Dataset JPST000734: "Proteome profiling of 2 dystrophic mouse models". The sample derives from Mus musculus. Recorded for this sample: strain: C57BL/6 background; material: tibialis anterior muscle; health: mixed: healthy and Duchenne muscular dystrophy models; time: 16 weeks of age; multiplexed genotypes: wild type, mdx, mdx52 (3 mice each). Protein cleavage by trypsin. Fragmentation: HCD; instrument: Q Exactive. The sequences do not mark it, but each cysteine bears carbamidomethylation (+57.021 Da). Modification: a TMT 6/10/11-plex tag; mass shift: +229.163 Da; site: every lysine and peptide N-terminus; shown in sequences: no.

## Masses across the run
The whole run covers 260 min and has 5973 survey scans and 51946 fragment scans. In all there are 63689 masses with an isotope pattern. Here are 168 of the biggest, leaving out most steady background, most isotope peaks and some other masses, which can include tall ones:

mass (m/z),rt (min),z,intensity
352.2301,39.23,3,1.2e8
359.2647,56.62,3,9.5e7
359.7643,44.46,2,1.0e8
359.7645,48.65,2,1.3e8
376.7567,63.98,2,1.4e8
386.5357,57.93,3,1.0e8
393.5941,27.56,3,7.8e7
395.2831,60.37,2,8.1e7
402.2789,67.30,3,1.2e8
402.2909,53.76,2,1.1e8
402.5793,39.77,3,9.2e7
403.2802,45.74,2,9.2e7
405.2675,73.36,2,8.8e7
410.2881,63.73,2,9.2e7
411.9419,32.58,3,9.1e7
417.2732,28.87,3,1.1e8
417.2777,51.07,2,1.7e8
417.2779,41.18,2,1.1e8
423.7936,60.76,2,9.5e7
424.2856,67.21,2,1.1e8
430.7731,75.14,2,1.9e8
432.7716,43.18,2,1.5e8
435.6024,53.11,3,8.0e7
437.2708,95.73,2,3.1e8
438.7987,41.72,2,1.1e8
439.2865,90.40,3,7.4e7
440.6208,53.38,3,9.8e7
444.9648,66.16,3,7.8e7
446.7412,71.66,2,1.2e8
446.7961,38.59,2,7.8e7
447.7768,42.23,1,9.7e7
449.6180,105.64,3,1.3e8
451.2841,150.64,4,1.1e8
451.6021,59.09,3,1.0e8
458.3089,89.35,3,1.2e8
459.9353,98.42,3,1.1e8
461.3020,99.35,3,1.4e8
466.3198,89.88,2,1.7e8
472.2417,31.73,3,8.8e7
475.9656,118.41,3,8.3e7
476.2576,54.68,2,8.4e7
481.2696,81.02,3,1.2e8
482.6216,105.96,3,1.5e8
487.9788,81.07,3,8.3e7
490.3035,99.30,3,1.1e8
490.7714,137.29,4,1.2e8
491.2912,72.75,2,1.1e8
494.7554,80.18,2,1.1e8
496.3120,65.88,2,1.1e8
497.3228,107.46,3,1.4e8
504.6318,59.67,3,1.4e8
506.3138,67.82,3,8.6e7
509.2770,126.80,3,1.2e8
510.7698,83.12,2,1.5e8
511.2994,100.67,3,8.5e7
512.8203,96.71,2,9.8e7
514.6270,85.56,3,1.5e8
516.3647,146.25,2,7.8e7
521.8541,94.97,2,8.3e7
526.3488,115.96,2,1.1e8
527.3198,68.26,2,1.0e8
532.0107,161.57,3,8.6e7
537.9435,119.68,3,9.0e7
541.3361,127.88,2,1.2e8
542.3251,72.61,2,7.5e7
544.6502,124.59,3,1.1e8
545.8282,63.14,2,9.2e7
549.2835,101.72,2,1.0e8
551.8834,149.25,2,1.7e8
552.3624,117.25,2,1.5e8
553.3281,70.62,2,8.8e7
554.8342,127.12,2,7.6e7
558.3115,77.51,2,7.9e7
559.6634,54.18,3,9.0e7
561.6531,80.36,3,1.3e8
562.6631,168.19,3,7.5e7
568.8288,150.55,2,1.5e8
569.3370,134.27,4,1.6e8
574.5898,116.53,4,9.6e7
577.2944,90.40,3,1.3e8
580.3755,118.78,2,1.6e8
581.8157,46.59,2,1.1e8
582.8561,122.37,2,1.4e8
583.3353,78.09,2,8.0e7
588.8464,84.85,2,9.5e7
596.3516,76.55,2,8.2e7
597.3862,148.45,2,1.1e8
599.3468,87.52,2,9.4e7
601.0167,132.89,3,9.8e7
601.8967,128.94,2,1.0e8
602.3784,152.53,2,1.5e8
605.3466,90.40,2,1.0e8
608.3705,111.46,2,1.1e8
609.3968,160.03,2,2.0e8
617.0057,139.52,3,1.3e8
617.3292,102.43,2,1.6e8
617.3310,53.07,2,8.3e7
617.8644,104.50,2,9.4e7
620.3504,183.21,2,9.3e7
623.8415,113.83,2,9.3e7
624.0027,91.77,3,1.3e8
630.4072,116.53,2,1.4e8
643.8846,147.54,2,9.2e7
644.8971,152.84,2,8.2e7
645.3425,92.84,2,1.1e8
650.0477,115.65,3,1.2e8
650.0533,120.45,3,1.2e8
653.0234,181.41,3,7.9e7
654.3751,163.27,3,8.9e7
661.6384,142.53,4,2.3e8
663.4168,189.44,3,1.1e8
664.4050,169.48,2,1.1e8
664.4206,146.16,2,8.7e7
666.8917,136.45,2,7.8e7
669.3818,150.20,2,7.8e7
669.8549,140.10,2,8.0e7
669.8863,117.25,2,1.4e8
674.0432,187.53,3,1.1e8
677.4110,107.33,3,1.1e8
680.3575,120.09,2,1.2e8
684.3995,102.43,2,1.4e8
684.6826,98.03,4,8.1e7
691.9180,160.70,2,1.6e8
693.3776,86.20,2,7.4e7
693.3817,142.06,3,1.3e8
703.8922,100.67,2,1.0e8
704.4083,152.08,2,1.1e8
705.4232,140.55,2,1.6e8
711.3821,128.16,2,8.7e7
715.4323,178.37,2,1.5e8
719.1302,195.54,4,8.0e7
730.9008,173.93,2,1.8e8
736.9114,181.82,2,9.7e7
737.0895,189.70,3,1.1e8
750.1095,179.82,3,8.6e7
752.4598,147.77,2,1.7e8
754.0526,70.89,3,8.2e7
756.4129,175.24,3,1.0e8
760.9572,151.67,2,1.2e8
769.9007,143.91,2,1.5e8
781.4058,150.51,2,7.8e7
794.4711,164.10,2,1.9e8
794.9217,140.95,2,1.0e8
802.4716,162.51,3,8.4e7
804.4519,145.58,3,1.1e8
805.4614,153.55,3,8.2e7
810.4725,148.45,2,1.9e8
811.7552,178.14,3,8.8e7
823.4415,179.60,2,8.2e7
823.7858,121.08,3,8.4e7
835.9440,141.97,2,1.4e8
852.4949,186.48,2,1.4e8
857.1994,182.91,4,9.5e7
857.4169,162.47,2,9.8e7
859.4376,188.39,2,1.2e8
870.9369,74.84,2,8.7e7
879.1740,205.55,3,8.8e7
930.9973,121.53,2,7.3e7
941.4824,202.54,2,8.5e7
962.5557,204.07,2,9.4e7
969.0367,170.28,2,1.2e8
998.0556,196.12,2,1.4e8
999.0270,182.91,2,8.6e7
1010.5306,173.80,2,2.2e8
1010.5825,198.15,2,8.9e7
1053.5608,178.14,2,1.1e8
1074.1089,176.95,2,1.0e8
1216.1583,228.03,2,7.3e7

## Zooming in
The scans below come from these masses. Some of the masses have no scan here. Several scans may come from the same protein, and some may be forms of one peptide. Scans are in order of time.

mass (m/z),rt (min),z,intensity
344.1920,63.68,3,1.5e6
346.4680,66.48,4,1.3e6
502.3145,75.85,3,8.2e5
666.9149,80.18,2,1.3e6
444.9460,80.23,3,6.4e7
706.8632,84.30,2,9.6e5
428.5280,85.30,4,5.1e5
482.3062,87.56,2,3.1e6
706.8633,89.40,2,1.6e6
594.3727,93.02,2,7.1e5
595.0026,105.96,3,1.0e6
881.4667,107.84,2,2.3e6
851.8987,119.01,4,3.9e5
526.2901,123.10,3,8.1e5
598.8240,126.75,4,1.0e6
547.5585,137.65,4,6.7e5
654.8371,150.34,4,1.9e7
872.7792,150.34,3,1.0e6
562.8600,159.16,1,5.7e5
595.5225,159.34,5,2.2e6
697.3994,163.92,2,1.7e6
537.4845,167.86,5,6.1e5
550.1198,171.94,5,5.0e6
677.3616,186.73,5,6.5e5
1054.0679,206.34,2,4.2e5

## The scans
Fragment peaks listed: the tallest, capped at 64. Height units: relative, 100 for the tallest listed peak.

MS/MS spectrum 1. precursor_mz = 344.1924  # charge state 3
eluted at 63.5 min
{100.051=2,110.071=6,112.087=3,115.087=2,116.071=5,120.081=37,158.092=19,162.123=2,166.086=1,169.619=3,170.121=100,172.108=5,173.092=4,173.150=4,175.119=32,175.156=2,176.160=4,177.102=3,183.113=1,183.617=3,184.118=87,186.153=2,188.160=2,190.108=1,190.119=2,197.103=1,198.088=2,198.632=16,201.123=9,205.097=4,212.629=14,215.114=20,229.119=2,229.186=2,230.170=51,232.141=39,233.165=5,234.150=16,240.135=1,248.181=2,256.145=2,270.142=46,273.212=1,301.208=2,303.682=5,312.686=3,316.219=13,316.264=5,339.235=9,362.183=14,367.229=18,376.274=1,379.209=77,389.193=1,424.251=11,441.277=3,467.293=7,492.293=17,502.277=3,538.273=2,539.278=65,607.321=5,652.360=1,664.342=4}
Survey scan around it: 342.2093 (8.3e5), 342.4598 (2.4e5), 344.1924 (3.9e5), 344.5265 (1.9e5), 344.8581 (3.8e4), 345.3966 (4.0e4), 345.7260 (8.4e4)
Peak annotations:
110.071	imm. H
112.087	imm. R-NH3
120.081	imm. F
158.092	y1-NH3
175.119	y1
177.102	FG-CO internal
184.118	b1++
190.108	y3++
201.123	DI-CO internal
205.097	FG internal
212.629	b2++
215.114	y2-NH3
229.119	DI internal
230.170	cleaved tag
232.141	y2
270.142	b3++
339.235	a1
362.183	y3-NH3
367.229	b1
379.209	y3
424.251	b2
492.293	y4
539.278	b3
607.321	y5
652.360	b4
664.342	y6
Call: HGDIFGR
Certainty: confident, 99%

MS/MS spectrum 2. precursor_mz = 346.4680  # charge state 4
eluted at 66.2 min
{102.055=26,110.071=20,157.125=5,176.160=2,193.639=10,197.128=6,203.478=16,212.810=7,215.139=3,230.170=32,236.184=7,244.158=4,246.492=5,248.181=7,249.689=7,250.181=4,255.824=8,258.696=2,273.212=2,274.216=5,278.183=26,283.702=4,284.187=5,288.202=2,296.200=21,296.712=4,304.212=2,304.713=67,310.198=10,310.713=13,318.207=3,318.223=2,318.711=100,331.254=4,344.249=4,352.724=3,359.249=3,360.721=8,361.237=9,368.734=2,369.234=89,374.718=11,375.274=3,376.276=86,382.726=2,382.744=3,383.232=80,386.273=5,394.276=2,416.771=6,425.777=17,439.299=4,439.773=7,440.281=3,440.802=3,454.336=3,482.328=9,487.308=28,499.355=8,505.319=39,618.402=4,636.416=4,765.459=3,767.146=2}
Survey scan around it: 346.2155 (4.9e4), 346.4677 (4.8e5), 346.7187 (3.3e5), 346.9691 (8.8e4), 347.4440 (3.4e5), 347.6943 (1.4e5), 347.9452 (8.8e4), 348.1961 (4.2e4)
Peak annotations:
102.055	imm. E
110.071	imm. H
193.639	b1++
212.810	b3+++
230.170	cleaved tag
244.158	y2-H2O++
250.181	b2++
255.824	b4+++
310.198	b3-NH3++
318.711	b3++
359.249	y1-NH3
374.718	b4-NH3++
376.276	y1
383.232	b4++
386.273	b1
439.773	b5++
440.281	b5++ M+1
482.328	b2-NH3
487.308	y2-H2O
499.355	b2
505.319	y2
618.402	y3
636.416	b3
765.459	b4
Call: RIHELEK
Certainty: confident, 99%

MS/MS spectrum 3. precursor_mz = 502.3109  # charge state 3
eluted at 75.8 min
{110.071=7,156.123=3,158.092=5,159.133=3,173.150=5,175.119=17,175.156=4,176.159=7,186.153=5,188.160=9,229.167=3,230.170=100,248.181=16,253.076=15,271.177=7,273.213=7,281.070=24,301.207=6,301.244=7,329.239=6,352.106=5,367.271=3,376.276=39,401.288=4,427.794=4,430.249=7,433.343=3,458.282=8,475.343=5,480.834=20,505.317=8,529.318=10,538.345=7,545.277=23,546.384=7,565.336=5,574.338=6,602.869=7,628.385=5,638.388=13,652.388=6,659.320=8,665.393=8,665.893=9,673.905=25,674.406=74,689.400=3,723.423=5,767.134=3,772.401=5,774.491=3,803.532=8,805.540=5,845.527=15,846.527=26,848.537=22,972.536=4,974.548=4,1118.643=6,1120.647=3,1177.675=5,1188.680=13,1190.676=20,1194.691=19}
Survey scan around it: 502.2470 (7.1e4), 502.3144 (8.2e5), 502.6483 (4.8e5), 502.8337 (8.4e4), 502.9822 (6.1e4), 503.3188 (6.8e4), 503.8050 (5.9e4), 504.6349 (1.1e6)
Peak annotations:
230.170	cleaved tag
273.213	a1
301.207	b1
367.271	y2++
376.276	y1
430.249	b2
480.834	y4++
538.345	y5++
545.277	b3
565.336	b6++
602.869	y6++
659.320	b4
772.401	b5
Call: AEDNLKK
Certainty: fairly confident, 90%

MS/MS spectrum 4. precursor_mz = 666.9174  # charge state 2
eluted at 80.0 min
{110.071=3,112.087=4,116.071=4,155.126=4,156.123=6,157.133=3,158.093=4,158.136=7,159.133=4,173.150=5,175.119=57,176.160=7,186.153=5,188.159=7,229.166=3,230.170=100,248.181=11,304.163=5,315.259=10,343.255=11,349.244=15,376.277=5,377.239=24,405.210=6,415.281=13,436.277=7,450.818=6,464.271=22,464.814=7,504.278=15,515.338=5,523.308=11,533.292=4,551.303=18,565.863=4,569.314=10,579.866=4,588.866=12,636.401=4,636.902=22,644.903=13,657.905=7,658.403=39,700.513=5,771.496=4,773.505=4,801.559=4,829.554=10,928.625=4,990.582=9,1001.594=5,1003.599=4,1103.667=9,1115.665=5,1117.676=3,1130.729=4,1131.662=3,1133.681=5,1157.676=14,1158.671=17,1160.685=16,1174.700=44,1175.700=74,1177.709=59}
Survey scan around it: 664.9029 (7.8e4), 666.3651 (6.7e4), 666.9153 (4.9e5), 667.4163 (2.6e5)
Peak annotations:
112.087	imm. R-NH3
158.093	y1-NH3
175.119	y1
230.170	cleaved tag
304.163	y2
315.259	a1
343.255	b1
405.210	y3
464.814	b4++
504.278	y4
515.338	b5++
579.866	b6++
657.905	precursor-H2O++
658.403	precursor-NH3++
700.513	b2
801.559	a3
829.554	b3
928.625	b4
990.582	y6
Call: IKEVTER
Certainty: confident, 99%

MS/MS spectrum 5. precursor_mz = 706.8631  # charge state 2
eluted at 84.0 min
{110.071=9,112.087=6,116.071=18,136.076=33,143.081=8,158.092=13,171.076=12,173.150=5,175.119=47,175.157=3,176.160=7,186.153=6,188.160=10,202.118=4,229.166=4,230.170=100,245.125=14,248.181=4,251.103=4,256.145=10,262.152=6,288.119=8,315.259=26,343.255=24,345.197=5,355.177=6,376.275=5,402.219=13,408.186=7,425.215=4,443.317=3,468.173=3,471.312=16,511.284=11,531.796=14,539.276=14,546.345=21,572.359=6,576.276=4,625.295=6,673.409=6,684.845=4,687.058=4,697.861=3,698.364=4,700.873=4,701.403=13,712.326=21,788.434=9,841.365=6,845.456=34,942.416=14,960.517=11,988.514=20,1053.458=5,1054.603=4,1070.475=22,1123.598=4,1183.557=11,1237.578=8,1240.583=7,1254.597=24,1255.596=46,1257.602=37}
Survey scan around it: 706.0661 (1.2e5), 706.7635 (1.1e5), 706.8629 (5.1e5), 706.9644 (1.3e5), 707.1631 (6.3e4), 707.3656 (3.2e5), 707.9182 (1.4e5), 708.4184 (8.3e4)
Peak annotations:
112.087	imm. R-NH3
136.076	imm. Y
158.092	y1-NH3
175.119	y1
230.170	cleaved tag
245.125	y2-NH3
251.103	YS internal
262.152	y2
288.119	SGE[Methyl] internal
315.259	a1
343.255	b1
408.186	y3-NH3
425.215	y3
443.317	a2
471.312	b2
572.359	b3
625.295	y5
673.409	a4
697.861	precursor-H2O++
698.364	precursor-H2O++ M+1
701.403	b4
712.326	y6
788.434	b5
841.365	y7
845.456	b6
942.416	y8
960.517	a7
988.514	b7
1053.458	y9-NH3
1070.475	y9
Call: LQTESGE[Methyl]YSR
Certainty: fairly confident, 90%

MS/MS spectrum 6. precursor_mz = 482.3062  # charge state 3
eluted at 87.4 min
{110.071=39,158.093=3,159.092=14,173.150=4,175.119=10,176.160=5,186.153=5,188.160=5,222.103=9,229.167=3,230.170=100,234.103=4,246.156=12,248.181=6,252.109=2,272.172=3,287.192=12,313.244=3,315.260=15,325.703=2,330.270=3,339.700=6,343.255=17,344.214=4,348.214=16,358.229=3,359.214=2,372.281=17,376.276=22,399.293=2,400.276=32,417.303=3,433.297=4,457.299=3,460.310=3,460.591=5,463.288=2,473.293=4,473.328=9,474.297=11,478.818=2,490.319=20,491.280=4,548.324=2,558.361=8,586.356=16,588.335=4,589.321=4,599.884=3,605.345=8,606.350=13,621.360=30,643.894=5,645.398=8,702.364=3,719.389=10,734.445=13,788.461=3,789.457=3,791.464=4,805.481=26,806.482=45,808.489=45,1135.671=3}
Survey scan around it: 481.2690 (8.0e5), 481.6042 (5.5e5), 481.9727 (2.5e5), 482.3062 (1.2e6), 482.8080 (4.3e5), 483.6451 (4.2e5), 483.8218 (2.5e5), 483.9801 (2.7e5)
Peak annotations: -
Call: none found

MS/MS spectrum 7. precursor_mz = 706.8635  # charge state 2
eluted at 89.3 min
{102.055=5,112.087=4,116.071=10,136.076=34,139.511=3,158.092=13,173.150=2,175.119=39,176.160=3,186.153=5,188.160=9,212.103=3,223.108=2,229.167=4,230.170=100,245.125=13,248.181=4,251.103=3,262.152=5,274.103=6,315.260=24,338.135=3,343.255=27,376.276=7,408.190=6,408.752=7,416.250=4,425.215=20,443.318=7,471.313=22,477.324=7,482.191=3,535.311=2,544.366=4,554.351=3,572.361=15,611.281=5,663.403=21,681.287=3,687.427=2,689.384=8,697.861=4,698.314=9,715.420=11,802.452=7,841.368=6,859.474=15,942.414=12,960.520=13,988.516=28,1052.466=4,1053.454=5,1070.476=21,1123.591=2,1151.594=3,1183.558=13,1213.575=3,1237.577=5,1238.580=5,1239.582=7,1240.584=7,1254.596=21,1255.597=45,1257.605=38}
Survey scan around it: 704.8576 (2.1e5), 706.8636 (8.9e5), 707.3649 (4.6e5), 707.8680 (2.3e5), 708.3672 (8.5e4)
The same precursor as scan 5, but 5 min later. A modification may sit on another residue here, which would move the fragments between the two sites. Shared peaks include that scan's b3, b7, y1, y2, y3, y7, y8 and y9.
Peak annotations:
102.055	imm. E
112.087	imm. R-NH3
136.076	imm. Y
158.092	y1-NH3
175.119	y1
223.108	YS-CO internal
230.170	cleaved tag
245.125	y2-NH3
251.103	YS internal
262.152	y2
274.103	SGE internal
315.260	a1
343.255	b1
408.190	y3-NH3
425.215	y3
443.318	a2
471.313	b2
544.366	a3
554.351	b3-H2O
572.361	b3
611.281	y5
681.287	y6-NH3
687.427	a4
697.861	precursor-H2O++
698.314	y6
715.420	b4
802.452	b5
841.368	y7
859.474	b6
942.414	y8
960.520	a7
988.516	b7
1052.466	y9-H2O
1053.454	y9-NH3
1070.476	y9
Call: LQTE[Methyl]SGEYSR
Certainty: fairly confident, 90%

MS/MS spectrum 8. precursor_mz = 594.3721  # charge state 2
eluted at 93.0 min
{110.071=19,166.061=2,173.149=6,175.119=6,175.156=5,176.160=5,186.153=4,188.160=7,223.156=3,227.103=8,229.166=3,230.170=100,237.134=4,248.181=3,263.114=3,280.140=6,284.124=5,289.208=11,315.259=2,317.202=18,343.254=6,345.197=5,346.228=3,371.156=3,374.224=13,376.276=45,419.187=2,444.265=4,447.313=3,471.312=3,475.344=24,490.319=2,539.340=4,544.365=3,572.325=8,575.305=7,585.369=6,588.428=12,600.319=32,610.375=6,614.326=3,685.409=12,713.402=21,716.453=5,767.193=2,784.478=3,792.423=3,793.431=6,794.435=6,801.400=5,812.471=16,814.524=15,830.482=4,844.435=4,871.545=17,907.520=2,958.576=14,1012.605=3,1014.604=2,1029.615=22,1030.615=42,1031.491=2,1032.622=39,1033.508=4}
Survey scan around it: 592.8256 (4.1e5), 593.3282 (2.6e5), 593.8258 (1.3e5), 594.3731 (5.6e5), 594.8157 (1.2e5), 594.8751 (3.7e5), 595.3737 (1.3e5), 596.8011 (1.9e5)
Peak annotations:
230.170	cleaved tag
284.124	GPE internal
289.208	a1
317.202	b1
346.228	a2
374.224	b2
376.276	y1
475.344	y2
572.325	a4
585.369	precursor-H2O++
588.428	y3
600.319	b4
685.409	a5
713.402	b5
784.478	a6
812.471	b6
814.524	y5
871.545	y6
Call: SGPEIVK
Certainty: fairly confident, 95%
Likely interfering peptide: DVMPEVNR [z=2] - y1 175.119, b2 444.265, b3 575.305, y5 614.326, b5 801.400, y7 844.435

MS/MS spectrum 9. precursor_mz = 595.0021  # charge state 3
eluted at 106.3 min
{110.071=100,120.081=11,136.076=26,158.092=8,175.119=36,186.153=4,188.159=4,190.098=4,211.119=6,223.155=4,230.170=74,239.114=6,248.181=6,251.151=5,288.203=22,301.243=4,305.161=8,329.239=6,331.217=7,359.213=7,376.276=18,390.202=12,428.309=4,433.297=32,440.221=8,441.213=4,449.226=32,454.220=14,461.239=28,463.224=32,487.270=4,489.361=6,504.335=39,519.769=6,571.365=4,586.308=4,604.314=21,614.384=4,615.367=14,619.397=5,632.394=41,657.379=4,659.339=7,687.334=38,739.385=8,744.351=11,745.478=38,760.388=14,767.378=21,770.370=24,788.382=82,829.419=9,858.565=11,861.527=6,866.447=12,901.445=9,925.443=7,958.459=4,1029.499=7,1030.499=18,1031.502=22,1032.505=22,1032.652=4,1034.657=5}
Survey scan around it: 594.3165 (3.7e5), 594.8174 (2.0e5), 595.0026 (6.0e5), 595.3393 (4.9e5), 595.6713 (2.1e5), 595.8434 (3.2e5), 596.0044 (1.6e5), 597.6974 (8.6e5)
Peak annotations:
110.071	imm. H
211.119	TH-CO internal
223.155	HL-CO internal
230.170	cleaved tag
239.114	TH internal
251.151	HL internal
376.276	y1
390.202	b1
433.297	y2
454.220	b6-H2O++
461.239	b2
463.224	b6++
504.335	y3
519.769	b7++
614.384	y4-H2O
615.367	y4-NH3
632.394	y4
659.339	a4
687.334	b4
745.478	y5
760.388	a5
770.370	b5-H2O
788.382	b5
858.565	y6
925.443	b6
Call: CAPETHLIQAGK
Certainty: confident, 99%

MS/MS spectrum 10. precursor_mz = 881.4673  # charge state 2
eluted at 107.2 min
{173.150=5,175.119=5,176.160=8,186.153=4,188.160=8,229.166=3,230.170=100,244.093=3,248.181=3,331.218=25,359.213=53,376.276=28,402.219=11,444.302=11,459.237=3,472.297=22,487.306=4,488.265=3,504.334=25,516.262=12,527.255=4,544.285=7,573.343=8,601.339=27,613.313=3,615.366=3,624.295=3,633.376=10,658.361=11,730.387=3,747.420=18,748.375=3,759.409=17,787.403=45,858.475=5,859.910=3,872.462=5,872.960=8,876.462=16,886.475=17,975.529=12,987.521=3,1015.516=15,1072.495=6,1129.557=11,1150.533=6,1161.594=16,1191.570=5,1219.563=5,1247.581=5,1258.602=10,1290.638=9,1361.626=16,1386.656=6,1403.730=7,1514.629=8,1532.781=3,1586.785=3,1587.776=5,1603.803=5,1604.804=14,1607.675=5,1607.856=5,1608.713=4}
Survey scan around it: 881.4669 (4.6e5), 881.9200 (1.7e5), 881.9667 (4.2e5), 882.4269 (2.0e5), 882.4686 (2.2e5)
Peak annotations:
230.170	cleaved tag
244.093	EN internal
331.218	a1
359.213	b1
376.276	y1
444.302	a2
472.297	b2
487.306	y2-NH3
488.265	y6++
504.334	y2
573.343	a3
601.339	b3
615.366	y3-H2O
633.376	y3
658.361	b4
730.387	y4-NH3
747.420	y4
759.409	a5
787.403	b5
858.475	a6
872.462	precursor-H2O++
872.960	precursor-NH3++
876.462	y5
886.475	b6
975.529	y6
987.521	a7
1015.516	b7
1129.557	b8
1161.594	y8
1258.602	b9
1290.638	y9
1386.656	b10
1403.730	y10
Call: ELEGEVENEQK
Certainty: confident, 99%

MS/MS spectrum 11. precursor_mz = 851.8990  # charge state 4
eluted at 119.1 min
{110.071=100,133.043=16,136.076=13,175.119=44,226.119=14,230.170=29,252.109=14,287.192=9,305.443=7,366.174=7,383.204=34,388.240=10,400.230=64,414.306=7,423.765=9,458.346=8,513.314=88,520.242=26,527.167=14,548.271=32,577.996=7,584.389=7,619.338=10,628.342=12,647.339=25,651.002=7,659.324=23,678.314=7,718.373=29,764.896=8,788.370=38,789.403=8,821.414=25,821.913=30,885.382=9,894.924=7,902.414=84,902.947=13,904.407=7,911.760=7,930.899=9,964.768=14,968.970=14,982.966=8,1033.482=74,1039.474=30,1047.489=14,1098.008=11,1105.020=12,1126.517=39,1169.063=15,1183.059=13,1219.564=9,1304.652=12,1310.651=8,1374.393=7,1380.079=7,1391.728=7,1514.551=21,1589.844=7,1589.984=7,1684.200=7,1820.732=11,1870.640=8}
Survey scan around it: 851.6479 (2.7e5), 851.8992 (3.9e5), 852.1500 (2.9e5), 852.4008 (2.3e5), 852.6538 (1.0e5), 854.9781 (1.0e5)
Peak annotations:
110.071	imm. H
133.043	imm. C(cam)
136.076	imm. Y
175.119	y1
226.119	PQ internal
230.170	cleaved tag
252.109	HN internal
287.192	b1
383.204	y3-NH3
388.240	b2
400.230	y3
513.314	y4
520.242	y8++
527.167	HNCD internal
548.271	b3
619.338	a4
628.342	y5
647.339	b4
659.324	b10++
718.373	b5
788.370	y6
821.414	b13++
821.913	b13++ M+1
885.382	y7-NH3
902.414	y7
902.947	b14++
982.966	b15++
1033.482	b8
1039.474	y8
1047.489	b16++
1098.008	b17++
1126.517	b18++
1183.059	b19++
Call: GTCVAAEDQRPINYCETGLHNCDIPQR at M+1
Certainty: fairly confident, 90%

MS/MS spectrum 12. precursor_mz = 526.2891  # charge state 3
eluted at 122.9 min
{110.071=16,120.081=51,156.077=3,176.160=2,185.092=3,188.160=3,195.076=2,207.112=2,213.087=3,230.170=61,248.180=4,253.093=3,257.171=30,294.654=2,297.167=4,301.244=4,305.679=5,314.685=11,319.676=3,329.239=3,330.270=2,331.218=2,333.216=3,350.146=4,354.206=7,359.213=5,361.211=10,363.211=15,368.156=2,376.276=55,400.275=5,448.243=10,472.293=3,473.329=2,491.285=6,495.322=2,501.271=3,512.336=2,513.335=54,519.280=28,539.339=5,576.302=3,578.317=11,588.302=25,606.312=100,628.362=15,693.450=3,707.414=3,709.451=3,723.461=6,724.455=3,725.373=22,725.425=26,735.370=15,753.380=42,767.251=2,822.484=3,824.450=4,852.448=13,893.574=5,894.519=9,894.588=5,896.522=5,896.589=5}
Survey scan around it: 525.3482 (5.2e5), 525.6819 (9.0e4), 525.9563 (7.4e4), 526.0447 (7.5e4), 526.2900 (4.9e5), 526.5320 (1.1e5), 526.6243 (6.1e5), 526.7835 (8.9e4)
Peak annotations:
110.071	imm. H
120.081	imm. F
185.092	PD-CO internal
213.087	PD internal
230.170	cleaved tag
253.093	DH internal
257.171	y2++
305.679	y3-H2O++
314.685	y3++
333.216	a1
350.146	PDH internal
354.206	y4-H2O++
361.211	b1
363.211	y4++
376.276	y1
448.243	b2
491.285	a3
495.322	y2-H2O
501.271	b3-H2O
513.335	y2
519.280	b3
578.317	a4
588.302	b4-H2O
606.312	b4
628.362	y3
707.414	y4-H2O
735.370	b5-H2O
753.380	b5
824.450	a6
852.448	b6
Call: MSASFVPDHK
Certainty: confident, 99%

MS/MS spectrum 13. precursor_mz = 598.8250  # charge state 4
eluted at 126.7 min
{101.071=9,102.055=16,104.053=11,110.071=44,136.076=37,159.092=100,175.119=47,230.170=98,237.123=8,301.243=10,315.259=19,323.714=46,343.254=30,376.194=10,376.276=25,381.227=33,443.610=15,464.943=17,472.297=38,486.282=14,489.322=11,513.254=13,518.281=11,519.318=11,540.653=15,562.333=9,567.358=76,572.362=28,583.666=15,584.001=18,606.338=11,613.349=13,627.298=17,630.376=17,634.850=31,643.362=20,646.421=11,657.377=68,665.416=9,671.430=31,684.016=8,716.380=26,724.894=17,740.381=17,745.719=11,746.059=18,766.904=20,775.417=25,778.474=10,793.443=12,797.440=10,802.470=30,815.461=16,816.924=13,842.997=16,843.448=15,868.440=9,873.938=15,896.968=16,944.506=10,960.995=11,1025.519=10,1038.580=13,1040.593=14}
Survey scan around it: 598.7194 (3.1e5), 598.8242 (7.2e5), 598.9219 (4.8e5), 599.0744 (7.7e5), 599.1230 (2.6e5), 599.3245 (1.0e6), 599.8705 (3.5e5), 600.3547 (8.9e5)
Peak annotations:
101.071	imm. Q
102.055	imm. E
136.076	imm. Y
159.092	imm. W
175.119	y1
230.170	cleaved tag
315.259	a1
323.714	y3++
343.254	b1
381.227	y4++
472.297	b2
572.362	a3
606.338	y8-NH3++
634.850	y9-NH3++
643.362	y9++
646.421	y3
657.377	b4
684.016	y15+++
716.380	y10-NH3++
724.894	y10++
766.904	y11-NH3++
775.417	y11++
873.938	b13++
896.968	y13++
944.506	b6
960.995	y14++
1025.519	y15++
Call: IEQGWTYGPVRDDNKR
Certainty: confident, 99%

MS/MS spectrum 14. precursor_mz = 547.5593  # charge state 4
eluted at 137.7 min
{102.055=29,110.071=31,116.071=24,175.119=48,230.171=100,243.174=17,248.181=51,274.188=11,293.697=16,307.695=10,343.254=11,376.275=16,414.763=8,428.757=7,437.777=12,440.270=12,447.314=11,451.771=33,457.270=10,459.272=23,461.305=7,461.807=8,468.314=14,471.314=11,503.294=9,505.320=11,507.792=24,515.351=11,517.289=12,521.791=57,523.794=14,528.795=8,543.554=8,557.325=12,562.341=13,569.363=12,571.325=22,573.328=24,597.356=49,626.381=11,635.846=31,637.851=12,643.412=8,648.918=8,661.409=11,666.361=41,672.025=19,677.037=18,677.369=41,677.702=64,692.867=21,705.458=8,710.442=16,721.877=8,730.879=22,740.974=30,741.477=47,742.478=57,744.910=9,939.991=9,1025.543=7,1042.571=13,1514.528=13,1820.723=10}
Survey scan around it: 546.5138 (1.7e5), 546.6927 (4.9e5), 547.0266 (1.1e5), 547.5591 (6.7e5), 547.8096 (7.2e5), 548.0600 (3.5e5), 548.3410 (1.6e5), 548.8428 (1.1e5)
Peak annotations:
102.055	imm. E
175.119	y1
230.171	cleaved tag
243.174	b2++
307.695	b3++
428.757	b5++
457.270	b6++
459.272	y5++
468.314	b2-NH3
515.351	y2-NH3
521.791	b7++
523.794	y6++
571.325	b8++
573.328	y7++
597.356	b3-NH3
635.846	b9++
637.851	y8++
643.412	y3-NH3
666.361	y9++
692.867	b10++
710.442	b4-NH3
721.877	y10-H2O++
730.879	y10++
1025.543	b7-NH3
1042.571	b7
Call: VRELEGEVENE[Methyl]QKR
Certainty: fairly confident, 90%

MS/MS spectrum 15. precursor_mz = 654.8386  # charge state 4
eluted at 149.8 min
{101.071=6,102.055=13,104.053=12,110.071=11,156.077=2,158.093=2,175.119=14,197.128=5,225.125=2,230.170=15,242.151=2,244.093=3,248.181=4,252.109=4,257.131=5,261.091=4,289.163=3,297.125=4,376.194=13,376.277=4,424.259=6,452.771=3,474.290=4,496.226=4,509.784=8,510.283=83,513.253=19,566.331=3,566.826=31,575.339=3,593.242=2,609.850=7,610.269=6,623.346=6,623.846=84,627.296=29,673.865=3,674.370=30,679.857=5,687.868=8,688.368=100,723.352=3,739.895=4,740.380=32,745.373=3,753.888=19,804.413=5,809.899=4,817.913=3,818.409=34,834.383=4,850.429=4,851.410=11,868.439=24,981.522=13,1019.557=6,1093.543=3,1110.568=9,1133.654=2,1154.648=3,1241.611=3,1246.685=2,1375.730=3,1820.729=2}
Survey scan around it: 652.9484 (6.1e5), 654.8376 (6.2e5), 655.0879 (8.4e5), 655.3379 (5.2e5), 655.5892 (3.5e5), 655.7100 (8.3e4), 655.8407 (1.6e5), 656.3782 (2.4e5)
Peak annotations:
101.071	imm. Q
102.055	imm. E
104.053	imm. M
110.071	imm. H
158.093	y1-NH3
175.119	y1
230.170	cleaved tag
242.151	IQ internal
244.093	NE internal
252.109	NH internal
257.131	y4++
261.091	ME internal
289.163	y2
376.194	y3
424.259	b3++
452.771	b4++
496.226	y4-NH3
510.283	b5++
513.253	y4
566.826	b6++
610.269	y5-NH3
623.846	b7++
627.296	y5
679.857	b8-NH3++
688.368	b8++
723.352	y6-NH3
740.380	y6
745.373	b9-NH3++
753.888	b9++
809.899	b10-NH3++
818.409	b10++
850.429	y7-H2O
851.410	y7-NH3
868.439	y7
981.522	y8
1019.557	b5
1093.543	y9-NH3
1110.568	y9
1241.611	y10
1246.685	b7
1375.730	b8
Call: KMEGDLNEMEIQLNHSNR
Certainty: confident, 99%

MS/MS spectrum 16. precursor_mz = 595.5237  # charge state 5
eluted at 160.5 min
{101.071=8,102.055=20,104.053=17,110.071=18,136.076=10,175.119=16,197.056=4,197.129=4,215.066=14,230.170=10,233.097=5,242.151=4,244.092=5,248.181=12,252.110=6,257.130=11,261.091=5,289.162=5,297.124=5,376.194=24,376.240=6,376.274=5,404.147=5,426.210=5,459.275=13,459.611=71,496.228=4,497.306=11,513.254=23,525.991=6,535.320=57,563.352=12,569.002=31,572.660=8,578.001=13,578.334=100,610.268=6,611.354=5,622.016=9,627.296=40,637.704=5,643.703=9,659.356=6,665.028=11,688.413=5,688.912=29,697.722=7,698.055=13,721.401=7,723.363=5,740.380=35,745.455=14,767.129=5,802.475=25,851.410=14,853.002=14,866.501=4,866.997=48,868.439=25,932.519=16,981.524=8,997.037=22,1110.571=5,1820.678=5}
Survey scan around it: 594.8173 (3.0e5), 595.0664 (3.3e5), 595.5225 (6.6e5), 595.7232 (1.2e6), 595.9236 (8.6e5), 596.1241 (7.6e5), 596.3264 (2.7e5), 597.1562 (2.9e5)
Compared with scan 15, this peptide measures about 357.26 Da heavier. The peaks in common include scan 15's y3, y4, y4++, y5, y6, y7, y8 and y9. Moved by the same mass, divided by the ion's charge: scan 15's b5++ to 688.912 (b6++ here), b6++ to 745.455 (b7++ here), b7++ to 802.475 (b8++ here), b8++ to 866.997 (b9++ here), b9++ to 932.519 (b10++ here).
Peak annotations:
101.071	imm. Q
102.055	imm. E
104.053	imm. M
110.071	imm. H
175.119	y1
230.170	cleaved tag
233.097	ME-CO internal
242.151	IQ internal
244.092	NE internal
252.110	NH internal
257.130	y4++
261.091	ME internal
289.162	y2
376.194	y3
426.210	y7-NH3++
459.611	b6+++
496.228	y4-NH3
497.306	b7+++
513.254	y4
535.320	b8+++
578.334	b9+++
610.268	y5-NH3
622.016	b10+++
627.296	y5
665.028	b11+++
688.912	b6++
740.380	y6
745.455	b7++
802.475	b8++
851.410	y7-NH3
866.997	b9++
868.439	y7
932.519	b10++
981.524	y8
997.037	b11++
1110.571	y9
Call: KKMEGDLNEMEIQLNHSNR
Certainty: confident, 99%

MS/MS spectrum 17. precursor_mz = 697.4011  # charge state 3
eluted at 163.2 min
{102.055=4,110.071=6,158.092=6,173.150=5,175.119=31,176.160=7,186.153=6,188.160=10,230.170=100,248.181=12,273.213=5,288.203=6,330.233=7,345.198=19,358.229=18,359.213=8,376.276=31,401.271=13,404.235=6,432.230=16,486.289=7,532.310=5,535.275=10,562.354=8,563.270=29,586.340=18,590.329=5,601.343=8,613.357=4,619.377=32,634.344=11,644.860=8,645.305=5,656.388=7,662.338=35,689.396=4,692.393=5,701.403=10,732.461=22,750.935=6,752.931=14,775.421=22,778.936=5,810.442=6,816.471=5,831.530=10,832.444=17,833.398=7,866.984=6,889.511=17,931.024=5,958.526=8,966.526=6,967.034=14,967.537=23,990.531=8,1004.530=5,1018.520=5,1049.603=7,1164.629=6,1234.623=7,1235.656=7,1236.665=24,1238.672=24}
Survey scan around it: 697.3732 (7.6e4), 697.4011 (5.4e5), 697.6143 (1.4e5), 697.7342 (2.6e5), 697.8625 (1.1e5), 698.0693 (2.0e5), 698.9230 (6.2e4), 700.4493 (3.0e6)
Peak annotations: -
Call: none found

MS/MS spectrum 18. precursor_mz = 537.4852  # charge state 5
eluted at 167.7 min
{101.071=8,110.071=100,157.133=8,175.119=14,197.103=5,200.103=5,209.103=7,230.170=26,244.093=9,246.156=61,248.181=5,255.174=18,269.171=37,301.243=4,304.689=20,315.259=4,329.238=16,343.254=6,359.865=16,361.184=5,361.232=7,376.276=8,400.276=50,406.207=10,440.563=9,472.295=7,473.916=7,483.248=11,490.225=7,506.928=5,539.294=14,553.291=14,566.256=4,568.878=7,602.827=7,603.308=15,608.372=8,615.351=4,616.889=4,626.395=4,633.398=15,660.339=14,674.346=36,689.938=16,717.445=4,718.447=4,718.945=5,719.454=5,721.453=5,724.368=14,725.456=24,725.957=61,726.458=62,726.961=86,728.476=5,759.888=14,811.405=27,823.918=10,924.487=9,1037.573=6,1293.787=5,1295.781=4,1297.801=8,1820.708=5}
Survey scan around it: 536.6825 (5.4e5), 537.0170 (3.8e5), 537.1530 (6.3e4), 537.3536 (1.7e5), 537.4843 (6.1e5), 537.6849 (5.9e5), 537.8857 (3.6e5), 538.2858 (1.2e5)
Peak annotations:
101.071	imm. Q
110.071	imm. H
175.119	y1
200.103	QA internal
209.103	AH internal
230.170	cleaved tag
244.093	DQ internal
246.156	y2
269.171	b3++
301.243	a1
304.689	b4++
329.238	b1
361.184	y3
361.232	b5++
400.276	b2
406.207	y7++
440.563	b10+++
483.248	b11+++
490.225	y4
506.928	b12+++
553.291	b8++
602.827	b9++
603.308	y5
608.372	b4
660.339	b10++
674.346	y6
721.453	b5
724.368	b11++
759.888	b12++
811.405	y7
823.918	b13++
924.487	y8
1037.573	y9
Call: VAHALCSHVDQAQLLHALEDAR
Certainty: confident, 99%

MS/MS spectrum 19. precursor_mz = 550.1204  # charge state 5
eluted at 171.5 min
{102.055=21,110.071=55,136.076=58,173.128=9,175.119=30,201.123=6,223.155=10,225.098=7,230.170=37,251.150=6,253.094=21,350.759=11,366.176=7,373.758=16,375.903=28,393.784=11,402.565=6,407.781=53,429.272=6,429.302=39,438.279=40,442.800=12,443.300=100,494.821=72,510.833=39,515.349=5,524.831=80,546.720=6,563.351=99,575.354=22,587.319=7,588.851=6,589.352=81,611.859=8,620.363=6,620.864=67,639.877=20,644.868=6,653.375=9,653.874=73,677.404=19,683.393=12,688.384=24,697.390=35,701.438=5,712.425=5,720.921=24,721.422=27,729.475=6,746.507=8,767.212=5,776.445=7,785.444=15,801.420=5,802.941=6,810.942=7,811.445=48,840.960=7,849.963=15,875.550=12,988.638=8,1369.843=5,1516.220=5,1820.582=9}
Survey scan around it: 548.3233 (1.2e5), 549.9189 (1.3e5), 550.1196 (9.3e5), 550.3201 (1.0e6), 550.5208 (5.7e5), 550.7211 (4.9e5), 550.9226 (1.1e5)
Peak annotations:
102.055	imm. E
110.071	imm. H
136.076	imm. Y
173.128	SL-CO internal
175.119	y1
201.123	SL internal
223.155	HL-CO internal
225.098	DH-CO internal
230.170	cleaved tag
251.150	HL internal
253.094	DH internal
350.759	b2++
366.176	LDH internal
373.758	y4++
375.903	y7+++
407.781	b3++
429.272	y5-H2O++
438.279	y5++
443.300	b4++
494.821	y6++
515.349	y2-NH3
524.831	b5++
546.720	precursor-NH3^5
563.351	y7++
589.352	b6++
611.859	y8-H2O++
620.864	y8++
644.868	b7-H2O++
653.874	b7++
677.404	y9++
688.384	b8-H2O++
697.390	b8++
701.438	ETLK internal
720.921	y10++
721.422	y10++ M+1
729.475	y4-NH3
746.507	y4
776.445	y11-H2O++
785.444	y11++
811.445	b10++
840.960	y12-H2O++
849.963	y12++
875.550	y5
988.638	y6
Call: IKNAYEESLDHLETLKR
Certainty: confident, 99%

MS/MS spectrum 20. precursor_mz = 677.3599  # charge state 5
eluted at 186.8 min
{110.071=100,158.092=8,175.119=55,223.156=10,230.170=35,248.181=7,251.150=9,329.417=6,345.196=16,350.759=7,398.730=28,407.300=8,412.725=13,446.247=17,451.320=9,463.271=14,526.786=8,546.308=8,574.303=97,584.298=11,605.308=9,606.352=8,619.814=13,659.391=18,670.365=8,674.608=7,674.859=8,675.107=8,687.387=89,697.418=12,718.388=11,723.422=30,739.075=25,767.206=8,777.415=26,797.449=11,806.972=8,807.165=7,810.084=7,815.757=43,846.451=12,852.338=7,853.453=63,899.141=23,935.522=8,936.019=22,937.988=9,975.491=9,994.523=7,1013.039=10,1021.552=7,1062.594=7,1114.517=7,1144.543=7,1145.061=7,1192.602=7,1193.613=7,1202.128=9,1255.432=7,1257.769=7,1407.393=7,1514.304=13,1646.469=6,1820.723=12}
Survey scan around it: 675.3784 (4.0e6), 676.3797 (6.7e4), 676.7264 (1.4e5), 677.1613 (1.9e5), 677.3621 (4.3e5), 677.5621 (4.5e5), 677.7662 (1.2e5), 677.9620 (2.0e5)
Peak annotations:
110.071	imm. H
158.092	y1-NH3
175.119	y1
223.156	LH-CO internal
230.170	cleaved tag
251.150	LH internal
345.196	b1
412.725	b5++
446.247	b2
526.786	b7++
546.308	a3
574.303	b3
584.298	b8++
605.308	y5
619.814	b9++
659.391	a4
670.365	b4-NH3
687.387	b4
718.388	y6
723.422	y10++
739.075	y17+++
777.415	y18+++
815.757	y19+++
846.451	y7
853.453	y20+++
899.141	y21+++
937.988	y14++
975.491	y8
Call: DTQLHLDDALRGQEDLKEQLAMVER at M+1
Certainty: leaning, 75%
Other possibilities: DTQLHLDDALRGQ[Deamidated]EDLKEQLAMVER [doubtful, 10%]; something unlisted [doubtful, 15%]

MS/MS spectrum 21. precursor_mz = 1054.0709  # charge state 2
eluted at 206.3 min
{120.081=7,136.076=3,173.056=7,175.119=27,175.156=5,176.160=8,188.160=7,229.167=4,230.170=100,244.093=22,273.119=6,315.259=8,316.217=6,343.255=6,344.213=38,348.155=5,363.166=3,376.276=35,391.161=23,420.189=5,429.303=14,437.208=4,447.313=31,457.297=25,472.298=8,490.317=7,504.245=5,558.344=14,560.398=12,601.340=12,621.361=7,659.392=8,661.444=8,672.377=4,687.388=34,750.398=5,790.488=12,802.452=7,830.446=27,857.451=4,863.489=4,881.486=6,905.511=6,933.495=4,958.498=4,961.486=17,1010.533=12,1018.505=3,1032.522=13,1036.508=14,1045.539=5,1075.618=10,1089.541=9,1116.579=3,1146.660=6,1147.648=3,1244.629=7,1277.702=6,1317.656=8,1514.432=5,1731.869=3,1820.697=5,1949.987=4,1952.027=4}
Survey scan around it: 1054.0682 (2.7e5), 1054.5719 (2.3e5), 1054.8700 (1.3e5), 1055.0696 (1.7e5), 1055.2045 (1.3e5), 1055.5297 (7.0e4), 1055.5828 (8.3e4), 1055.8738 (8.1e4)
Peak annotations:
230.170	cleaved tag
316.217	a1
344.213	b1
376.276	y1
429.303	a2
447.313	y2
457.297	b2
558.344	b3
560.398	y3
659.392	a4
661.444	y4
687.388	b4
790.488	y5
802.452	a5
830.446	b5
905.511	y6
933.495	a6
961.486	b6
1032.522	b7
1075.618	y8
1089.541	b8
1146.660	y9
1147.648	y9 M+1
1277.702	y10
1317.656	b10
1731.869	b14
Call: NLTEE[Methyl]MAGLDETIAK
Certainty: fairly confident, 90%

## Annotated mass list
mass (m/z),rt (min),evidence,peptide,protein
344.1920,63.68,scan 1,HGDIFGR,Ryr1
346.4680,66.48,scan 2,RIHELEK,Myh1 (or a close relative)
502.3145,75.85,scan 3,AEDNLKK,Ryr1
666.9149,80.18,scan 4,IKEVTER,Myh1 (or a close relative)
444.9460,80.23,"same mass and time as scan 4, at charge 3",IKEVTER,Myh1 (or a close relative)
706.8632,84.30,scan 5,LQTESGE[Methyl]YSR,Myh1
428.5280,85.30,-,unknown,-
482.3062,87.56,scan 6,unknown,-
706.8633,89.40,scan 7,LQTE[Methyl]SGEYSR,Myh1
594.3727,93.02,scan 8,SGPEIVK,Ryr1 (or a close relative)
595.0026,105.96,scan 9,CAPETHLIQAGK,Ryr1
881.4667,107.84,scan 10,ELEGEVENEQK,Myh1 (or a close relative)
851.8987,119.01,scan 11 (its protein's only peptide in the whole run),GTCVAAEDQRPINYCETGLHNCDIPQR at M+1,Nid1 (rests on one peptide)
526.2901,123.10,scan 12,MSASFVPDHK,Ryr1
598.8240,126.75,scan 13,IEQGWTYGPVRDDNKR,Ryr1
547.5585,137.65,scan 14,VRELEGEVENE[Methyl]QKR,Myh1 (or a close relative)
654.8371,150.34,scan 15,KMEGDLNEMEIQLNHSNR,Myh1 (or a close relative)
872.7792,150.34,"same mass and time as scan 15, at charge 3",KMEGDLNEMEIQLNHSNR,Myh1 (or a close relative)
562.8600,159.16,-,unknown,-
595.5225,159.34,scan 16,KKMEGDLNEMEIQLNHSNR,Myh1 (or a close relative)
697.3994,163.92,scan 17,unknown,-
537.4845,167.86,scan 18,VAHALCSHVDQAQLLHALEDAR,Ryr1
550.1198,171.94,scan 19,IKNAYEESLDHLETLKR,Myh1
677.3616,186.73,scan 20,DTQLHLDDALRGQEDLKEQLAMVER at M+1 (modification uncertain),Myh1 (or a close relative)
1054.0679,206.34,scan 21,NLTEE[Methyl]MAGLDETIAK,Myh1 (or a close relative)

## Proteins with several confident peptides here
- Scans 1, 3, 8, 9, 12, 13 and 18: 7 peptides of Ryanodine receptor 1 (Ryr1, E9PZQ0). These scans cover residues 888-903, 947-953, 1682-1703, 2437-2448, 2491-2500, 3084-3090 and 4726-4732 of its 5035 residues. 1 of the peptides could also come from a close relative.
- Scans 2, 4, 5, 7, 10, 14, 15, 16, 19, 20 and 21: 10 peptides of Myosin-1 (Myh1, Q5SX40). These scans cover residues 926-932, 984-998, 1287-1296, 1491-1507, 1529-1535, 1623-1641, 1659-1683 and 1826-1839 of its 1942 residues. 8 of the peptides could also come from a close relative.